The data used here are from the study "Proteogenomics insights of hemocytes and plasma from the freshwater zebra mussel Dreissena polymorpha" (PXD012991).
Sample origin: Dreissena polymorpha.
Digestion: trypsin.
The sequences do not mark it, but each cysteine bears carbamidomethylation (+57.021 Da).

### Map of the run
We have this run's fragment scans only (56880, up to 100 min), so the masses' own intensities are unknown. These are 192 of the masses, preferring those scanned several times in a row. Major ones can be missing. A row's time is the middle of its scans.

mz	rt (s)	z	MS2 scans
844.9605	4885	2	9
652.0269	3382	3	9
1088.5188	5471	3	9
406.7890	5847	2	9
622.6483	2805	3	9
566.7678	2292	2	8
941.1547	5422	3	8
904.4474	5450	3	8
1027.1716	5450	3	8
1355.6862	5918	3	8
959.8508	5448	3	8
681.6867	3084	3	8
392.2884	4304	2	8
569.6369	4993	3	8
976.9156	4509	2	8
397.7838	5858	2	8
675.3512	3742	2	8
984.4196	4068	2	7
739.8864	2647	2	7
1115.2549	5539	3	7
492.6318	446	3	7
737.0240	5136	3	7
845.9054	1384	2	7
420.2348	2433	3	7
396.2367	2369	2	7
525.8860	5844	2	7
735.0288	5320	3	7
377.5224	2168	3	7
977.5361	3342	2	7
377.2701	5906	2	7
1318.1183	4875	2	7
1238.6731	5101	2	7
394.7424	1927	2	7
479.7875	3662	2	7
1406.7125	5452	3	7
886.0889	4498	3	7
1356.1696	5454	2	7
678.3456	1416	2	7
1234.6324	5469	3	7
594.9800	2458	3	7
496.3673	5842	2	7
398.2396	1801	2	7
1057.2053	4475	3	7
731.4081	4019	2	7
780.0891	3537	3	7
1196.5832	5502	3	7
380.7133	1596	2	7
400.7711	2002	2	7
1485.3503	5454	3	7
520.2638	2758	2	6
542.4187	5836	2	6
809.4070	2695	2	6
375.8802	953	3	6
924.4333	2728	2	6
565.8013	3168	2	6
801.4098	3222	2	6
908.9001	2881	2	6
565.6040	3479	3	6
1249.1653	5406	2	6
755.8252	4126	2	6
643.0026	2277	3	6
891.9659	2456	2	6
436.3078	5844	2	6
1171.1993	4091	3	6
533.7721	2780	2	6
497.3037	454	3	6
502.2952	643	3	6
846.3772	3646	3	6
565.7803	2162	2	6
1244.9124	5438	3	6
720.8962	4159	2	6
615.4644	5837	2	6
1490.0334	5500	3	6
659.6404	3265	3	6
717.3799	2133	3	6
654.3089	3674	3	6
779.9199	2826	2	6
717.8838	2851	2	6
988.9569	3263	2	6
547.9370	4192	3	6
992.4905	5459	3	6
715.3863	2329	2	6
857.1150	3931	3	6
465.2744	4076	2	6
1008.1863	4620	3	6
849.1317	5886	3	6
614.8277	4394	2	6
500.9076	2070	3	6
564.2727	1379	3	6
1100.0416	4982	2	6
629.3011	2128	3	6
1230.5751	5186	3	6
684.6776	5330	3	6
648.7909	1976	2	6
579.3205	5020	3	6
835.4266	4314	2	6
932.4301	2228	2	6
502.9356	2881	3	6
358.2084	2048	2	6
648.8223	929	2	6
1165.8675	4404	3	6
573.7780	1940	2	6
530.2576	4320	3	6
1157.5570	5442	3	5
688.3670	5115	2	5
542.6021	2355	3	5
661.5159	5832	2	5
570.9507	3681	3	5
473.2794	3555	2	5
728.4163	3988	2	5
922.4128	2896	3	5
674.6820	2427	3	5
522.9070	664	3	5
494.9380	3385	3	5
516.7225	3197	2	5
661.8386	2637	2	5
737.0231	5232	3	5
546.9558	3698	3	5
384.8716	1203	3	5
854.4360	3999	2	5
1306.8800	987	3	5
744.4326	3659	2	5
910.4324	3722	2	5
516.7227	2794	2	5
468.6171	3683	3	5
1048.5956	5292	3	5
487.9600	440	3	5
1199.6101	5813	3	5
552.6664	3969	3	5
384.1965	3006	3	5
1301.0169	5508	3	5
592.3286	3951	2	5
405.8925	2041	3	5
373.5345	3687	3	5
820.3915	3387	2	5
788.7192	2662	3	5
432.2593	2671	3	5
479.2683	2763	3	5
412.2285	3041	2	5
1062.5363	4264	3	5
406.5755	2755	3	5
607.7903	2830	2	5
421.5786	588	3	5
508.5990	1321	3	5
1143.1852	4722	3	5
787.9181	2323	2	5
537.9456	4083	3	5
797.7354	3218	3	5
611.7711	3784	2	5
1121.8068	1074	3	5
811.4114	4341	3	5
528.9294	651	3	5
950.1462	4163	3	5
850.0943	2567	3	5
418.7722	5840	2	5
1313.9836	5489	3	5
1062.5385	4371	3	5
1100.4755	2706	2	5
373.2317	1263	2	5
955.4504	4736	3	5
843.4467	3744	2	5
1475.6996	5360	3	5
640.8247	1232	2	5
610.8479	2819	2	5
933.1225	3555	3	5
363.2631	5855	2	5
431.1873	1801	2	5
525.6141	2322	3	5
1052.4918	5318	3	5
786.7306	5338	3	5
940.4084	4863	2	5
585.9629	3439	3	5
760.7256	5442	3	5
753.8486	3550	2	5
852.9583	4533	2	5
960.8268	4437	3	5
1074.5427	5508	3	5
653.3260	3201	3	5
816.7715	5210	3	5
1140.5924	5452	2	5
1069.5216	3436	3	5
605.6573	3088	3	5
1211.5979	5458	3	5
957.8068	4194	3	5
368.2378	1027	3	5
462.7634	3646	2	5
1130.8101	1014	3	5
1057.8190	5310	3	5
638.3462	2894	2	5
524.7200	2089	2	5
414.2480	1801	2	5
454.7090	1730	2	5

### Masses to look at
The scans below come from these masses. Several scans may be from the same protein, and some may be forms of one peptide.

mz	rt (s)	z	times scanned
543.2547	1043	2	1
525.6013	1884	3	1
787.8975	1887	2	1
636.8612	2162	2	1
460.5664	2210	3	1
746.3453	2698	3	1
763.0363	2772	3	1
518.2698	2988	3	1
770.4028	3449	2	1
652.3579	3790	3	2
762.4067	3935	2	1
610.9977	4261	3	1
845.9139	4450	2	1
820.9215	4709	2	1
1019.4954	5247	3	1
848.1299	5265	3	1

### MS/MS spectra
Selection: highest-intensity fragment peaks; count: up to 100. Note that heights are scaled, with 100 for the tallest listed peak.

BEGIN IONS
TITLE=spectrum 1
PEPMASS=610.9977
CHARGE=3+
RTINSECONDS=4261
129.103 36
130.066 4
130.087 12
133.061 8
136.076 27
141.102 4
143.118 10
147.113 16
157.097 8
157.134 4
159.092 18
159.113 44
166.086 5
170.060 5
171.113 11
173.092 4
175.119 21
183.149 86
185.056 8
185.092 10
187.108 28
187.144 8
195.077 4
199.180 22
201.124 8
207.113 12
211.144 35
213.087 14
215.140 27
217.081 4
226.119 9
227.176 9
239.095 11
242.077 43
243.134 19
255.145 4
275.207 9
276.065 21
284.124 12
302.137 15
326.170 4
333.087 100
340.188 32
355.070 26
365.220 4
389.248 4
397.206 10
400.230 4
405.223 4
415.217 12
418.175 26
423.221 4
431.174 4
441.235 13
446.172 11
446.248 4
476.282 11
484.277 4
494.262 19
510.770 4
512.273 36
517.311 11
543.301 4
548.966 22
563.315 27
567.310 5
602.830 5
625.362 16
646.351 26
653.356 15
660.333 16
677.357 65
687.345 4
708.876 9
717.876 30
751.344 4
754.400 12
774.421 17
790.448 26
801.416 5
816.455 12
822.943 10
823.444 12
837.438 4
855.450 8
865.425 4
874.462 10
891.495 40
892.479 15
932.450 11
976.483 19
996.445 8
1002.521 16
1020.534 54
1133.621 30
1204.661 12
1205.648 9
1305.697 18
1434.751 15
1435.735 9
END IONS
Shortlist: {"VSPIETAIETLNSSNKK": 0.99}
Source protein: Dedicator of cytokinesis 1 (DPMN_068051, A0A9D3Z0D1)
Annotation: 129.103: y(1)-H2O; 130.087: y(1)-NH3; 147.113: y(1); 159.113: a(2); 187.108: b(2); 275.207: y(2); 284.124: int ETA-H2O; 302.137: int ETA; 340.188: int PIE; 389.248: y(3); 415.217: int IETA; 441.235: int PIET; 446.248: y(8)^2+; 476.282: y(4); 510.770: y(9)^2+; 512.273: int PIETA; 548.966: y(15)^3+; 563.315: y(5); 567.310: y(10)^2+; 602.830: y(11)^2+; 653.356: y(12)^2+; 660.333: y(6)-NH3; 677.357: y(6); 708.876: y(13)-H2O^2+; 717.876: y(13)^2+; 774.421: y(14)^2+; 790.448: y(7); 822.943: y(15)^2+; 823.444: y(15)^2+ 13C; 874.462: y(8)-NH3; 891.495: y(8); 1002.521: y(9)-H2O; 1020.534: y(9); 1133.621: y(10); 1204.661: y(11); 1305.697: y(12); 1434.751: y(13)

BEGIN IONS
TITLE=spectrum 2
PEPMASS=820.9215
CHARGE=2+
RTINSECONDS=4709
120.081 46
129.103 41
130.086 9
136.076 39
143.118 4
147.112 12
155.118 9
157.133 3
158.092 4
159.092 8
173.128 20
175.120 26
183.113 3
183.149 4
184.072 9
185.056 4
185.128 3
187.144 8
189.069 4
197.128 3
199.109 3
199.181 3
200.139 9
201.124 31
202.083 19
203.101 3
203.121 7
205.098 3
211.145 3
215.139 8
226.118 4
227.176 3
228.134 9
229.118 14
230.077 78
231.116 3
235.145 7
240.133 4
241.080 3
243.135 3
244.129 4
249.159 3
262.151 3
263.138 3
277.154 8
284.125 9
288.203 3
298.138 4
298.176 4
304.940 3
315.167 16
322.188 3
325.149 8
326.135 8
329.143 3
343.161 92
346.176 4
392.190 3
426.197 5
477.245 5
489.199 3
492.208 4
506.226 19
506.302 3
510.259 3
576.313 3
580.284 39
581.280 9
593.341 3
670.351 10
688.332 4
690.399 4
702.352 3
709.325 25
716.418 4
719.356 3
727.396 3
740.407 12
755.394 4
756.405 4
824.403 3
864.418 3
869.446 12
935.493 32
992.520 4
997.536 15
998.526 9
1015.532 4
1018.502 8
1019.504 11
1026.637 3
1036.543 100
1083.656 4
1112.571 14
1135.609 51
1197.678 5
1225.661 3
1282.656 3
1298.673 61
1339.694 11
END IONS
Shortlist: {"NDIYVTIIEGNFSR": 0.99}
Source protein: Dedicator of cytokinesis 1 (DPMN_068051, A0A9D3Z0D1)
Annotation: 120.081: imm(F); 136.076: imm(Y); 158.092: y(1)-NH3; 173.128: int VT-CO; 175.120: y(1); 183.113: int VT-H2O; 187.144: int TI-CO; 197.128: int TI-H2O; 199.181: int II-CO; 201.124: int VT; 202.083: a(2); 215.139: int TI; 227.176: int II; 229.118: int DI; 230.077: b(2); 235.145: int YV-CO; 243.135: int IE; 249.159: int IY-CO; 262.151: y(2); 263.138: int YV; 277.154: int IY; 315.167: a(3); 325.149: b(3)-H2O; 326.135: b(3)-NH3; 343.161: b(3); 392.190: y(3)-NH3; 489.199: b(4)-NH3; 506.226: b(4); 510.259: y(9)-NH3^2+; 580.284: y(5); 688.332: b(6)-H2O; 709.325: y(6); 935.493: y(8); 1036.543: y(9); 1135.609: y(10); 1298.673: y(11)

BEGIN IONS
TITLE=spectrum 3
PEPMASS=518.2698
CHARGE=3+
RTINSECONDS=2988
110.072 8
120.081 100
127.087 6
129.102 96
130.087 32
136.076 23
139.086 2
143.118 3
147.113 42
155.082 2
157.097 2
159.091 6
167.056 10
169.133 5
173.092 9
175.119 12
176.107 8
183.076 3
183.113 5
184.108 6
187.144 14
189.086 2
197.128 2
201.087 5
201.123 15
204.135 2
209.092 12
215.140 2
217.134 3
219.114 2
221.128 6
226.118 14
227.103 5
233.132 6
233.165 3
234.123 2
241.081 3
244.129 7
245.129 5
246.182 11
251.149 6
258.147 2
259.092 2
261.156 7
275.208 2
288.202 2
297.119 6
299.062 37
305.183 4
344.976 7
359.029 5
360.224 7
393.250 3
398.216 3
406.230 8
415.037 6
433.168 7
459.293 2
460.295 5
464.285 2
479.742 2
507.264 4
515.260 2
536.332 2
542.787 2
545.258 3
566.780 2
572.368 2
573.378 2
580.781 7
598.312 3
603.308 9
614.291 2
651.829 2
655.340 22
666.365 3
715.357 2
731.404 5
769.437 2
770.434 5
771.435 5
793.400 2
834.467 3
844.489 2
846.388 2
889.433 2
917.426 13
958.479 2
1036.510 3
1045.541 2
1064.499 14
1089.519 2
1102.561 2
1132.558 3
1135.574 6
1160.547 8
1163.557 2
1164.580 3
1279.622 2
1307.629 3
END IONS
Shortlist: {"DKNERPFAMAFVK": 0.99}
Source protein: Dedicator of cytokinesis 1 (DPMN_068051, A0A9D3Z0D1)
Annotation: 120.081: imm(F); 129.102: y(1)-H2O; 130.087: y(1)-NH3; 147.113: y(1); 197.128: y(3)^2+; 226.118: b(2)-H2O; 227.103: b(2)-NH3; 244.129: b(2); 246.182: y(2); 393.250: y(3); 464.285: y(4); 479.742: b(8)^2+; 545.258: b(9)^2+; 580.781: b(10)^2+; 598.312: y(10)^2+; 655.340: y(11)^2+; 666.365: y(6); 958.479: b(8); 1089.519: b(9); 1132.558: a(10); 1160.547: b(10); 1279.622: a(11); 1307.629: b(11)

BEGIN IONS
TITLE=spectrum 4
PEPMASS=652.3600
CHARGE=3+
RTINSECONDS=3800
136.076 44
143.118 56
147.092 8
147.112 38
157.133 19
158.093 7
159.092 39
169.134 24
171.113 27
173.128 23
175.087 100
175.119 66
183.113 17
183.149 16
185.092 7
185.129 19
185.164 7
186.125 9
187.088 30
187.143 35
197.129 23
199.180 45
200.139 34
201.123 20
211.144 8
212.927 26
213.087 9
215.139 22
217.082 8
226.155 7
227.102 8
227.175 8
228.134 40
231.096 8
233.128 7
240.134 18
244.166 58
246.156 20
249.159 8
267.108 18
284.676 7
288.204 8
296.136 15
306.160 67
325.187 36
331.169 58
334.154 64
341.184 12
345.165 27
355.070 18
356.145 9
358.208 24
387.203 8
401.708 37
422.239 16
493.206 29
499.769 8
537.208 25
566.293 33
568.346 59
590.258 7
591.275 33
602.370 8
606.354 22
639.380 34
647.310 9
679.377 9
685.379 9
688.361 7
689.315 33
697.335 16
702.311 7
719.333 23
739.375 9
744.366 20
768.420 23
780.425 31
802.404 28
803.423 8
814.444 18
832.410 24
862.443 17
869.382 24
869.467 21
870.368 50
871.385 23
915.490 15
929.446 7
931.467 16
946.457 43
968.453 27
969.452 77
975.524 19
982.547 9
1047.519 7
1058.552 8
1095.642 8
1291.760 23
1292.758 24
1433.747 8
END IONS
Shortlist: {"VAPEEHPVLLTEAPLNPK picked at isotope +1": 0.90}
Source protein: Actin (DPMN_090958, A0A9D4QYS5)
Annotation: 143.118: a(2); 147.112: y(1); 171.113: b(2); 226.155: y(2)-H2O; 244.166: y(2); 284.676: y(5)^2+; 341.184: y(3)-NH3; 358.208: y(3); 568.346: y(5); 639.380: y(6); 768.420: y(7); 869.467: y(8); 982.547: y(9); 1095.642: y(10); 1291.760: y(12); 1292.758: y(12) 13C

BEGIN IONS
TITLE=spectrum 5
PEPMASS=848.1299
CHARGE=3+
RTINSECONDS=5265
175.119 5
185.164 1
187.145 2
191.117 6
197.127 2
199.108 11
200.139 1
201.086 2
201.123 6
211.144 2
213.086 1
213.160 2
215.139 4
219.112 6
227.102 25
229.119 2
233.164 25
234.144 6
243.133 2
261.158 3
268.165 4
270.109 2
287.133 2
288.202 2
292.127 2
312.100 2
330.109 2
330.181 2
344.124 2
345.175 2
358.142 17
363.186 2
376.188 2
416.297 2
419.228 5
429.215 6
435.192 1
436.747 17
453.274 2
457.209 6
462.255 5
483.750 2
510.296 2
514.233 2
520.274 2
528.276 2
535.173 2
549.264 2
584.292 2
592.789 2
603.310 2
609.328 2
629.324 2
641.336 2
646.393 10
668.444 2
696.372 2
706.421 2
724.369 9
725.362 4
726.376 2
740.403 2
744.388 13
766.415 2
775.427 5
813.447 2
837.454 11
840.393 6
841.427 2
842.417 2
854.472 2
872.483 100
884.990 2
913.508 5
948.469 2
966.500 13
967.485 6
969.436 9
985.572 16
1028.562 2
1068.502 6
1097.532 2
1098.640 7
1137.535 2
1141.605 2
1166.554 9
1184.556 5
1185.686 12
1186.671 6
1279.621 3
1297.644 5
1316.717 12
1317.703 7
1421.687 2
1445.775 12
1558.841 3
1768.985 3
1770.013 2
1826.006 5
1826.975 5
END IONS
Shortlist: {"FIPEMVGPLLEMSLIPETELRK": 0.99}
Source protein: Dedicator of cytokinesis 1 (DPMN_068051, A0A9D3Z0D1)
Annotation: 199.108: int PE-CO; 200.139: y(3)-NH3^2+; 201.123: int SL; 211.144: int IP; 215.139: int LE-CO; 227.102: int PE; 233.164: a(2); 243.133: int LE; 261.158: b(2); 268.165: int GPL; 358.142: int PEM; 416.297: y(3); 436.747: y(7)^2+; 453.274: int PLLE; 457.209: int PEMV; 514.233: int PEMVG; 646.393: y(5); 726.376: int PETELR; 775.427: y(6); 854.472: y(7)-H2O; 872.483: y(7); 884.990: y(15)^2+; 913.508: y(16)^2+; 966.500: b(9)-H2O; 985.572: y(8); 1028.562: y(18)^2+; 1098.640: y(9); 1141.605: y(20)^2+; 1185.686: y(10); 1316.717: y(11); 1445.775: y(12); 1558.841: y(13); 1768.985: y(15); 1826.006: y(16)

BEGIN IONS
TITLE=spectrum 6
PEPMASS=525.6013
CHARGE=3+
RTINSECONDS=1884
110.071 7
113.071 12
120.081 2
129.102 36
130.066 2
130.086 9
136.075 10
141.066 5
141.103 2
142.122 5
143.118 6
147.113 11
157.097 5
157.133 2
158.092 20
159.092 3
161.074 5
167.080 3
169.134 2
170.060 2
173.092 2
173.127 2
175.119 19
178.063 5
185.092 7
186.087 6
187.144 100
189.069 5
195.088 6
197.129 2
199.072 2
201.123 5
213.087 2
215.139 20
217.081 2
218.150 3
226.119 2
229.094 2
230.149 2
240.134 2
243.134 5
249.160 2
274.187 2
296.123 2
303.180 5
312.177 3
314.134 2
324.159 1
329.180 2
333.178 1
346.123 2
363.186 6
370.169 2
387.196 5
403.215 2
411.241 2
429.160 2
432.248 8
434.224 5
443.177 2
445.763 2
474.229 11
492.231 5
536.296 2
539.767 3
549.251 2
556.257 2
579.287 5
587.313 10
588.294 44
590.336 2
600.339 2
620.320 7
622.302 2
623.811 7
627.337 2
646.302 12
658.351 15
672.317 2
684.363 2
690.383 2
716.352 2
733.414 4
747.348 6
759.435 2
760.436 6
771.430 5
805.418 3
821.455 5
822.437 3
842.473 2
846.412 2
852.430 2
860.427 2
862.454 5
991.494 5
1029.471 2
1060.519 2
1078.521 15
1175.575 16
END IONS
Shortlist: {"TLNAPSEELKESEK": 0.99}
Source protein: Dedicator of cytokinesis 1 (DPMN_068051, A0A9D3Z0D1)
Annotation: 129.102: y(1)-H2O; 130.066: y(2)-NH3^2+; 130.086: y(1)-NH3; 147.113: y(1); 157.097: int PS-CO; 158.092: int NA-CO; 167.080: int PS-H2O; 173.092: y(3)-H2O^2+; 185.092: int PS; 186.087: int NA; 187.144: a(2); 197.129: b(2)-H2O; 199.072: int SE-H2O; 215.139: b(2); 217.081: int SE; 243.134: int EL; 296.123: int PSE-H2O; 314.134: int PSE; 329.180: b(3); 346.123: int SEE; 363.186: y(3); 370.169: int NAPS; 443.177: int PSEE; 474.229: y(4)-H2O; 492.231: y(4); 539.767: y(9)^2+; 556.257: int PSEEL; 579.287: y(10)-H2O^2+; 588.294: y(10)^2+; 620.320: y(5); 623.811: y(11)^2+; 672.317: y(12)-NH3^2+; 733.414: y(6); 862.454: y(7); 991.494: y(8); 1060.519: y(9)-H2O; 1078.521: y(9); 1175.575: y(10)
Probable co-eluting peptide: GMITPDTDAK (2+), giving 189.069: b(2); 218.150: y(2); 333.178: y(3); 434.224: y(4); 549.251: y(5); 646.302: y(6); 747.348: y(7)

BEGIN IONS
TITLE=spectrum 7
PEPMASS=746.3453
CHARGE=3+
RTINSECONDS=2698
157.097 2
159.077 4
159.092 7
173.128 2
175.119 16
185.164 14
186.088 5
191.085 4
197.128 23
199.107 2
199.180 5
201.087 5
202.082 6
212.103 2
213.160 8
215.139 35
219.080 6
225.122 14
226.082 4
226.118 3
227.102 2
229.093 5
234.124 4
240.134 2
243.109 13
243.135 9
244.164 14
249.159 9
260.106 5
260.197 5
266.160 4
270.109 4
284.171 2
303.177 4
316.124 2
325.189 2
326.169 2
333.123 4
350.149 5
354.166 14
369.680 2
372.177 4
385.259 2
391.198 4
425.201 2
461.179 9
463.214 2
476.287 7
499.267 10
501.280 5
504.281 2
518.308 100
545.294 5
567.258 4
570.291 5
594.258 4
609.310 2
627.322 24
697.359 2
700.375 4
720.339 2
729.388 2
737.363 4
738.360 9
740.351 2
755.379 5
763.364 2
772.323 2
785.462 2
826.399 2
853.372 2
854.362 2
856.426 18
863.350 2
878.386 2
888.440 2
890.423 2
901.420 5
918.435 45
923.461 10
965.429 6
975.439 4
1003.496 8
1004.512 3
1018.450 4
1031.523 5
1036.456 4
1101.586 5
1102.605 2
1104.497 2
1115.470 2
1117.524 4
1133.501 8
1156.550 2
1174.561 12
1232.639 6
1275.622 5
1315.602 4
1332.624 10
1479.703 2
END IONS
Shortlist: {"ELEASNNFGTGNFTQGAGGTHK": 0.99}
Source protein: Dedicator of cytokinesis 1 (DPMN_068051, A0A9D3Z0D1)
Annotation: 186.088: int GAG; 215.139: a(2); 225.122: b(2)-H2O; 243.109: int GAGG; 243.135: b(2); 266.160: y(2)-H2O; 284.171: y(2); 316.124: int SNN; 354.166: b(3)-H2O; 369.680: y(8)-NH3^2+; 372.177: b(3); 425.201: b(4)-H2O; 499.267: y(5); 570.291: y(6); 609.310: y(7)-H2O; 627.322: y(7); 737.363: y(8)-H2O; 738.360: y(8)-NH3; 740.351: y(15)^2+; 755.379: y(8); 856.426: y(9); 1003.496: y(10); 1117.524: y(11); 1156.550: y(12)-H2O; 1174.561: y(12); 1275.622: y(13); 1315.602: y(14)-NH3; 1332.624: y(14); 1479.703: y(15)

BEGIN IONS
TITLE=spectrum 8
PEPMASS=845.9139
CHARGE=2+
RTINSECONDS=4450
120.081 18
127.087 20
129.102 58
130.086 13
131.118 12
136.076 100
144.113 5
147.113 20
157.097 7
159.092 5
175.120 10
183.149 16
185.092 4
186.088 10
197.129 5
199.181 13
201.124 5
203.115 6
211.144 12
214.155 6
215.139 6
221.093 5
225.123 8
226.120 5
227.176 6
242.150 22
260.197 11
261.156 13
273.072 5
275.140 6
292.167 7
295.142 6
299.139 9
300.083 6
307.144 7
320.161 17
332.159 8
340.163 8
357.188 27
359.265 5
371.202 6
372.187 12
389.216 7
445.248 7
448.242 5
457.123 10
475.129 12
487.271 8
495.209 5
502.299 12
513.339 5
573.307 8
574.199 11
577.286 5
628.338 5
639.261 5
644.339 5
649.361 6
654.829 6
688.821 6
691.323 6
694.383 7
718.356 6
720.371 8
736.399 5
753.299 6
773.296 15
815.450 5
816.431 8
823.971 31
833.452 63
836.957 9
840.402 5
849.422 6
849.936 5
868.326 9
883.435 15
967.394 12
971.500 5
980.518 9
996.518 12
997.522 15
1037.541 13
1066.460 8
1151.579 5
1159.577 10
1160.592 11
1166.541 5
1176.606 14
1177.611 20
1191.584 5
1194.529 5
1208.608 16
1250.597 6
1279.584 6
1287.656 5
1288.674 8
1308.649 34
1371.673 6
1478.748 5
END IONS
Shortlist: {"VGYYGNGFPSFLQNK": 0.99}
Source protein: Dedicator of cytokinesis 1 (DPMN_068051, A0A9D3Z0D1)
Annotation: 120.081: imm(F); 129.102: a(2); 130.086: y(1)-NH3; 136.076: imm(Y); 147.113: y(1); 157.097: b(2); 261.156: y(2); 292.167: a(3); 320.161: b(3); 332.159: int FPS; 371.202: y(3)-H2O; 372.187: y(3)-NH3; 389.216: y(3); 445.248: int PSFL; 502.299: y(4); 573.307: int PSFLQ; 649.361: y(5); 736.399: y(6); 816.431: y(7)-NH3; 833.452: y(7); 980.518: y(8); 1037.541: y(9); 1151.579: y(10); 1191.584: y(11)-NH3; 1208.608: y(11); 1371.673: y(12)

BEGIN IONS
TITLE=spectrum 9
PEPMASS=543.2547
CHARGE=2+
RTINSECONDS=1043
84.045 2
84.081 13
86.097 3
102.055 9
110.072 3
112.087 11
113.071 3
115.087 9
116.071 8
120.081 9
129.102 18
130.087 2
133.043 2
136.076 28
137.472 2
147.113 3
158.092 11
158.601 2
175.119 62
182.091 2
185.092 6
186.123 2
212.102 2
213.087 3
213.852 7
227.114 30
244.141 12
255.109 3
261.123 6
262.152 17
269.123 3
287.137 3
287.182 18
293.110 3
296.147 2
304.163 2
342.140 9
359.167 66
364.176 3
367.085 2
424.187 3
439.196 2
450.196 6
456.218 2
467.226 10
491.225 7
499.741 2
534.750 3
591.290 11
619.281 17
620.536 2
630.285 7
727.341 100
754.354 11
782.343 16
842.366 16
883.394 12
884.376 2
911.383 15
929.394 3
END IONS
Shortlist: {"SRDPYYER": 0.90}
Annotation: 84.045: imm(E-H2O); 102.055: imm(E); 112.087: imm(R-NH3); 136.076: imm(Y); 158.092: y(1)-NH3; 175.119: y(1); 185.092: int DP-CO; 213.087: int DP; 227.114: b(2)-NH3; 244.141: b(2); 261.123: int PY; 287.137: y(2)-NH3; 304.163: y(2); 342.140: b(3)-NH3; 359.167: b(3); 364.176: y(5)^2+; 424.187: int PYY; 439.196: b(4)-NH3; 450.196: y(3)-NH3; 456.218: b(4); 467.226: y(3); 491.225: y(7)-NH3^2+; 499.741: y(7)^2+; 534.750: prec-NH3^2+; 591.290: a(5); 619.281: b(5); 630.285: y(4); 727.341: y(5); 754.354: a(6); 782.343: b(6); 842.366: y(6); 883.394: a(7); 911.383: b(7)

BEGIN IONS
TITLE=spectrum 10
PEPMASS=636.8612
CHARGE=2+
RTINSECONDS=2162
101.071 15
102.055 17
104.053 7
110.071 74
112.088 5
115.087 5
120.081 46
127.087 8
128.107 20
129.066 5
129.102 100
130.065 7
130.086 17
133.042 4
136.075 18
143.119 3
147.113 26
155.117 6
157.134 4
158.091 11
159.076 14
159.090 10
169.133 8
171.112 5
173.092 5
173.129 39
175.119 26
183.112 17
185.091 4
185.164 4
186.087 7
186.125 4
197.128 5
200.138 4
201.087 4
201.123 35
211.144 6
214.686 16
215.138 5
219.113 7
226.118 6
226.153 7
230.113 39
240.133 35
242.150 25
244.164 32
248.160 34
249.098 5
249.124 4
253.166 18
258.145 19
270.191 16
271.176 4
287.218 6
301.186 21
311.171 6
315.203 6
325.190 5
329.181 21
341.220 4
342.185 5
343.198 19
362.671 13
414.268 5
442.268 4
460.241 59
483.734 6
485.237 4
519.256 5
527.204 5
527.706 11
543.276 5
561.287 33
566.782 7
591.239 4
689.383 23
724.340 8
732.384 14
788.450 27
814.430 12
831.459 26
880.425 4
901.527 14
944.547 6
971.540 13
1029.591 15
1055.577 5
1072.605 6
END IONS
Shortlist: {"VTGAIVK[+43.0058]TPDTK": 0.90}
Source protein: Uncharacterized protein (DPMN_062237, A0A9D4HHL6)
Annotation: 129.102: y(1)-H2O; 130.086: y(1)-NH3; 147.113: y(1); 173.129: a(2); 183.112: b(2)-H2O; 201.123: b(2); 230.113: int TGA; 240.133: b(3)-H2O; 242.150: int GAI; 248.160: y(2); 258.145: b(3); 301.186: a(4); 311.171: b(4)-H2O; 329.181: b(4); 341.220: int GAIV; 343.198: int TGAI; 414.268: a(5); 442.268: b(5); 460.241: y(4); 485.237: int K[+43.0058]TPD; 543.276: y(5)-H2O; 561.287: y(5); 732.384: y(6); 814.430: y(7)-NH3; 831.459: y(7); 944.547: y(8); 1055.577: y(10)-NH3; 1072.605: y(10)

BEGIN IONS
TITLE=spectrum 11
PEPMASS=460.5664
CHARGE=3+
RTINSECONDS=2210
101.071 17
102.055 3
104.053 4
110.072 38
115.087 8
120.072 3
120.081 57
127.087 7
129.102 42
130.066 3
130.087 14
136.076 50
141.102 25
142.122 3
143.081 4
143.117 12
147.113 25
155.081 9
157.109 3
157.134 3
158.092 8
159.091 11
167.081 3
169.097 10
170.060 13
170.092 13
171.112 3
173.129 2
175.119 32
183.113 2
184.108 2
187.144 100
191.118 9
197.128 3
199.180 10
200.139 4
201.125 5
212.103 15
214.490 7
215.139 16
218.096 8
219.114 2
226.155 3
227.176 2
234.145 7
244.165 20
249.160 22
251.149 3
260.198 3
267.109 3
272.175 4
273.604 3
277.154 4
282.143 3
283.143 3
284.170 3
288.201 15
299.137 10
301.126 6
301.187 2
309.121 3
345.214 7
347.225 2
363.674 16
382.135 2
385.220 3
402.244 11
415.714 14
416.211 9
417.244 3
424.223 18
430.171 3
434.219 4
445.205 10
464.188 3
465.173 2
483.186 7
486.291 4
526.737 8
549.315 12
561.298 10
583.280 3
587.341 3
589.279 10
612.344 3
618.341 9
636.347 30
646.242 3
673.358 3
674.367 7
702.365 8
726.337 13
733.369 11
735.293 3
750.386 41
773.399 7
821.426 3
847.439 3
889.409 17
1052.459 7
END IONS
Shortlist: {"TLIYYHEDTPK": 0.99}
Source protein: Dedicator of cytokinesis 1 (DPMN_068051, A0A9D3Z0D1)
Annotation: 102.055: imm(E); 110.072: imm(H); 129.102: y(1)-H2O; 130.087: y(1)-NH3; 136.076: imm(Y); 147.113: y(1); 187.144: a(2); 197.128: b(2)-H2O; 215.139: b(2); 226.155: y(2)-H2O; 244.165: y(2); 345.214: y(3); 363.674: y(6)^2+; 382.135: int HED; 430.171: int YHE; 445.205: y(7)^2+; 483.186: int HEDT; 526.737: y(8)^2+; 583.280: y(9)^2+; 589.279: y(5); 726.337: y(6); 773.399: b(6)-H2O; 889.409: y(7); 1052.459: y(8)
Probable co-eluting peptide: APNSFNLR (2+), giving 169.097: b(2); 175.119: y(1); 288.201: y(2); 402.244: y(3); 549.315: y(4); 636.347: y(5); 750.386: y(6); 847.439: y(7)

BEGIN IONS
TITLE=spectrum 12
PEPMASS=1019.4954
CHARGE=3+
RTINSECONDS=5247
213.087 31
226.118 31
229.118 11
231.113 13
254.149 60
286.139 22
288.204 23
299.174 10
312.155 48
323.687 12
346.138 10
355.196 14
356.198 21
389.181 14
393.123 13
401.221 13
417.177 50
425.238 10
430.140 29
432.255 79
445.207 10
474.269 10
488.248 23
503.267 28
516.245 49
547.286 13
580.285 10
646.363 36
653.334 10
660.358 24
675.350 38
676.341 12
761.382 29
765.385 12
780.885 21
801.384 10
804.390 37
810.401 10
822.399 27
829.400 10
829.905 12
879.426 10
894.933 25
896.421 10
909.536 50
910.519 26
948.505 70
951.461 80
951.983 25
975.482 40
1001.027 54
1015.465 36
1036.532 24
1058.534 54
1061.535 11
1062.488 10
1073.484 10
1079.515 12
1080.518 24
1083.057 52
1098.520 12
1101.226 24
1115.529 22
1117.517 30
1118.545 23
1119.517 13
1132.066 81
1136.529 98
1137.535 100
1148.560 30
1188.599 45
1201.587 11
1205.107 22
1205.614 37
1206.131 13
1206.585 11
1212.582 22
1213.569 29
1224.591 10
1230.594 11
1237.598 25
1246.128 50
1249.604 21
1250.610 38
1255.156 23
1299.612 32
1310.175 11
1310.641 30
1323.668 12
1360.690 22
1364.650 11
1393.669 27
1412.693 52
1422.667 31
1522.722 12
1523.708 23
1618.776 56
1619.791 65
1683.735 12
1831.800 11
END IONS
Shortlist: {"MGFPDVIMPGDVRNDIYVTIIEGNFSR picked at isotope +1": 0.85}
Source protein: Dedicator of cytokinesis 1 (DPMN_068051, A0A9D3Z0D1)
Annotation: 580.285: y(5); 804.390: y(7)-H2O; 822.399: y(7); 879.426: b(16)^2+; 948.505: y(16)^2+; 1036.532: y(9); 1083.057: y(19)^2+; 1148.560: y(20)^2+; 1205.107: y(21)^2+; 1205.614: y(21)^2+ 13C; 1246.128: y(22)-NH3^2+; 1360.690: y(24)^2+

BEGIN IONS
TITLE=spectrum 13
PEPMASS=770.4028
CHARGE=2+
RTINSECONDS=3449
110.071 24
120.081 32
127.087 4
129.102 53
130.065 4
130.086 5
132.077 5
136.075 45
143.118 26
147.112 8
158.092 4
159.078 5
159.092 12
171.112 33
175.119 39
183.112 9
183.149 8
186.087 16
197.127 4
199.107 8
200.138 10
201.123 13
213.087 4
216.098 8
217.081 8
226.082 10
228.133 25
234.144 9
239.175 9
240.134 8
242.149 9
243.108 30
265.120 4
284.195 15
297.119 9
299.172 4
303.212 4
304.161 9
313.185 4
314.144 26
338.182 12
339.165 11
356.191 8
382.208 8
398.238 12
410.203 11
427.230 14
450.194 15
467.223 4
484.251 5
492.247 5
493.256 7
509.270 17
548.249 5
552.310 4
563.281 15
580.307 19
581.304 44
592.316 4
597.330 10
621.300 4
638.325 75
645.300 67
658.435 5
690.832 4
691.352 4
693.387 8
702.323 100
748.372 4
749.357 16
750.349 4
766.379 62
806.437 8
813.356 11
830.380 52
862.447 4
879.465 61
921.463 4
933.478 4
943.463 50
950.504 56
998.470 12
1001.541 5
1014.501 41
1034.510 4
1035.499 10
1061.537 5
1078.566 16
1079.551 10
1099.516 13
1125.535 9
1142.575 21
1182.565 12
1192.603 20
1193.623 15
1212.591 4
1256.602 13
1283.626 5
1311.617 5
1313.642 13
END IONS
Shortlist: {"GLLNQALQGPPM[+15.9949]ER": 0.99}
Source protein: Uncharacterized protein (DPMN_062237, A0A9D4HHL6)
Annotation: 143.118: a(2); 158.092: y(1)-NH3; 171.112: b(2); 175.119: y(1); 284.195: b(3); 299.172: int LQG; 304.161: y(2); 313.185: int QAL; 314.144: int NQA; 356.191: int LNQ; 398.238: b(4); 427.230: int LNQA; 484.251: y(4)-CH4SO; 509.270: b(5)-NH3; 548.249: y(4); 580.307: b(6)-NH3; 581.304: y(5)-CH4SO; 597.330: b(6); 638.325: y(6)-CH4SO; 645.300: y(5); 693.387: b(7)-NH3; 702.323: y(6); 766.379: y(7)-CH4SO; 813.356: y(7)-NH3; 830.380: y(7); 879.465: y(8)-CH4SO; 943.463: y(8); 950.504: y(9)-CH4SO; 1014.501: y(9); 1078.566: y(10)-CH4SO; 1125.535: y(10)-NH3; 1192.603: y(11)-CH4SO; 1256.602: y(11)

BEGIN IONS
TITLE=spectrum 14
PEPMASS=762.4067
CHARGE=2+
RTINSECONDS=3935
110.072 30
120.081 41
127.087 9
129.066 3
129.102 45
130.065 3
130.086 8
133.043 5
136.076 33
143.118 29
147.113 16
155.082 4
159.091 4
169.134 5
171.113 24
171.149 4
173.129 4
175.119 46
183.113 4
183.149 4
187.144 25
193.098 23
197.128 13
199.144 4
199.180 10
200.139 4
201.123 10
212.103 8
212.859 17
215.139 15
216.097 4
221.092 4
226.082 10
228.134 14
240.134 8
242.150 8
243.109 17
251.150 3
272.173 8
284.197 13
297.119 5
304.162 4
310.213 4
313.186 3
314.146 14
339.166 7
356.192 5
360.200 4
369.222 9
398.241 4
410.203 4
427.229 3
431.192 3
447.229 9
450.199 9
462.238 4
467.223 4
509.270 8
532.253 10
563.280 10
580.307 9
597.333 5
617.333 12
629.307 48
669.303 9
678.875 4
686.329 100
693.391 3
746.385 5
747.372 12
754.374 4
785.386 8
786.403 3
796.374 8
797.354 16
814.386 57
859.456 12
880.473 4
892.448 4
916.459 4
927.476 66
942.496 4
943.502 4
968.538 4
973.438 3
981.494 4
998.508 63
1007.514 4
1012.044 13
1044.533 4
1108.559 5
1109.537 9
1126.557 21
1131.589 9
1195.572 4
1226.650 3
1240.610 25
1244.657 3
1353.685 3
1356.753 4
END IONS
Relative to scan 13, this peptide measures about 15.99 Da lighter. Recurring here: scan 13's b(2), b(3), b(4), b(6), y(1) and y(2). Moved by the same mass: scan 13's y(4) to 532.253, y(5) to 629.307, y(6) to 686.329, y(7) to 814.386, y(8) to 927.476.
Shortlist: {"GLLNQALQGPPMER": 0.99}
Source protein: Uncharacterized protein (DPMN_062237, A0A9D4HHL6)
Annotation: 127.087: int GP-CO; 143.118: a(2); 155.082: int GP; 171.113: b(2); 175.119: y(1); 200.139: int LN-CO; 228.134: int LN; 242.150: int LQ; 243.109: int NQ; 284.197: b(3); 304.162: y(2); 313.186: int QAL; 314.146: int NQA; 356.192: int LNQ; 398.241: b(4); 427.229: int LNQA; 509.270: b(5)-NH3; 532.253: y(4); 580.307: b(6)-NH3; 597.333: b(6); 629.307: y(5); 669.303: y(6)-NH3; 686.329: y(6); 693.391: b(7)-NH3; 796.374: y(7)-H2O; 797.354: y(7)-NH3; 814.386: y(7); 927.476: y(8); 981.494: y(9)-NH3; 998.508: y(9); 1108.559: y(10)-H2O; 1109.537: y(10)-NH3; 1126.557: y(10); 1240.610: y(11); 1353.685: y(12)
Probable co-eluting peptide: LTLSTM[+15.9949]LEGLSAGGR (2+), giving 215.139: b(2); 360.200: y(4); 447.229: y(5); 617.333: y(7); 859.456: y(9)

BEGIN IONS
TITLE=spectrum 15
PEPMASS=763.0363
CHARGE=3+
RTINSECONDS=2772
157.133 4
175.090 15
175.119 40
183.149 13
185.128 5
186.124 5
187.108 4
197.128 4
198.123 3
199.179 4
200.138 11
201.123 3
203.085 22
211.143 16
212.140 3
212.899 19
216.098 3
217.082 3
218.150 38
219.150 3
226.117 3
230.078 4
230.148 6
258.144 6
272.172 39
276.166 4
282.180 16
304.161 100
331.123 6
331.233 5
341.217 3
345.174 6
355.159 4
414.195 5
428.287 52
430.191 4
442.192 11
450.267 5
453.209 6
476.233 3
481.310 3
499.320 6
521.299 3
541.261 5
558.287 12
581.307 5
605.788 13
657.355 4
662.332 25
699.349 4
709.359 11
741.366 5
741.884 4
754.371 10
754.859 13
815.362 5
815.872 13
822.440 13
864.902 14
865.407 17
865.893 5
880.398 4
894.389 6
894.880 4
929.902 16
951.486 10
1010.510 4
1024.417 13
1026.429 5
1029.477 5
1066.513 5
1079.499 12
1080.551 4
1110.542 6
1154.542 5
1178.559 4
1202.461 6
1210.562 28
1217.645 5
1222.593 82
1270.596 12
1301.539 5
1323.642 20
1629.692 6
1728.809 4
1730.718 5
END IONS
Shortlist: unassigned

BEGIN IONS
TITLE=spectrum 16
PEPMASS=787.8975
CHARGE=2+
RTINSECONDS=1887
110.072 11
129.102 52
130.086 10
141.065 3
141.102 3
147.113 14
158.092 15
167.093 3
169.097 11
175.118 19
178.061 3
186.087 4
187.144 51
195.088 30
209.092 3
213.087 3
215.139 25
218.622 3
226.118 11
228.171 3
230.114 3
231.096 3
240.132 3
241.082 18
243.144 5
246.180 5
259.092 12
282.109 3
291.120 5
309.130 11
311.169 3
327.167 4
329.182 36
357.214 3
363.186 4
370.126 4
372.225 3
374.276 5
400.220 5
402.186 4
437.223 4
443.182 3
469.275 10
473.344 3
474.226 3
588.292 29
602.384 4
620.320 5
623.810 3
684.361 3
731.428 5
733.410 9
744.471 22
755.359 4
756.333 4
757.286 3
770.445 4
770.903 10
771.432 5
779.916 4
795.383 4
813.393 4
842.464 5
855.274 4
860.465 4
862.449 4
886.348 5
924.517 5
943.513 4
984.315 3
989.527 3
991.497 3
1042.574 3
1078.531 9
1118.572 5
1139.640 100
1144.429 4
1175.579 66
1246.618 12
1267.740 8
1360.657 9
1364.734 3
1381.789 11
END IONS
Same neutral mass as scan 6, at another charge and at about the same time. Shared peaks include that scan's y(5), y(6), y(7), y(8), y(9), y(10), y(10)^2+ and y(11)^2+.
Shortlist: {"TLNAPSEELKESEK": 0.99}
Source protein: Dedicator of cytokinesis 1 (DPMN_068051, A0A9D3Z0D1)
Annotation: 129.102: y(1)-H2O; 130.086: y(1)-NH3; 147.113: y(1); 187.144: a(2); 215.139: b(2); 311.169: b(3)-H2O; 329.182: b(3); 363.186: y(3); 372.225: a(4); 400.220: b(4); 474.226: y(4)-H2O; 588.292: y(10)^2+; 620.320: y(5); 623.810: y(11)^2+; 684.361: int PSEELK; 733.410: y(6); 862.449: y(7); 991.497: y(8); 1078.531: y(9); 1175.579: y(10); 1246.618: y(11); 1360.657: y(12)
Probable co-eluting peptide: GHNKPVTALALSPDR (2+), giving 175.118: y(1); 195.088: b(2); 309.130: b(3); 437.223: b(4); 771.432: y(7); 1139.640: y(11); 1267.740: y(12)

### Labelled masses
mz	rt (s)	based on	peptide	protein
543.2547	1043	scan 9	SRDPYYER	-
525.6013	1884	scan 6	TLNAPSEELKESEK	Dedicator of cytokinesis 1 (A0A9D3Z0D1)
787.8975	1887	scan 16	TLNAPSEELKESEK	Dedicator of cytokinesis 1 (A0A9D3Z0D1)
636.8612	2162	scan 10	VTGAIVK[+43.0058]TPDTK	Uncharacterized protein (A0A9D4HHL6)
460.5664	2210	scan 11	TLIYYHEDTPK	Dedicator of cytokinesis 1 (A0A9D3Z0D1)
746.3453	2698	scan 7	ELEASNNFGTGNFTQGAGGTHK	Dedicator of cytokinesis 1 (A0A9D3Z0D1)
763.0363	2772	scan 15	unlabelled	-
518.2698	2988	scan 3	DKNERPFAMAFVK	Dedicator of cytokinesis 1 (A0A9D3Z0D1)
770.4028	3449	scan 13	GLLNQALQGPPM[+15.9949]ER	Uncharacterized protein (A0A9D4HHL6)
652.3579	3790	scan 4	VAPEEHPVLLTEAPLNPK picked at isotope +1	Actin (A0A9D4QYS5)
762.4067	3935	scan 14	GLLNQALQGPPMER	Uncharacterized protein (A0A9D4HHL6)
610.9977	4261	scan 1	VSPIETAIETLNSSNKK	Dedicator of cytokinesis 1 (A0A9D3Z0D1)
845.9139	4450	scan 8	VGYYGNGFPSFLQNK	Dedicator of cytokinesis 1 (A0A9D3Z0D1)
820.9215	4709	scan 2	NDIYVTIIEGNFSR	Dedicator of cytokinesis 1 (A0A9D3Z0D1)
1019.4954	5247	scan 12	MGFPDVIMPGDVRNDIYVTIIEGNFSR picked at isotope +1	Dedicator of cytokinesis 1 (A0A9D3Z0D1)
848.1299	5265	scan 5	FIPEMVGPLLEMSLIPETELRK	Dedicator of cytokinesis 1 (A0A9D3Z0D1)

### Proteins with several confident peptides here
- Scans 1, 2, 3, 5, 6, 7, 8, 11, 12 and 16: 9 peptides of Dedicator of cytokinesis 1 (DPMN_068051, A0A9D3Z0D1). These scans cover residues 111-137, 178-188, 222-234, 277-298, 807-828, 1077-1091, 1122-1135 and 1220-1236 of its 1381 residues.
- Scans 10, 13 and 14: 2 peptides of Uncharacterized protein (DPMN_062237, A0A9D4HHL6). These scans cover residues 4-15 and 43-56 of its 71 residues.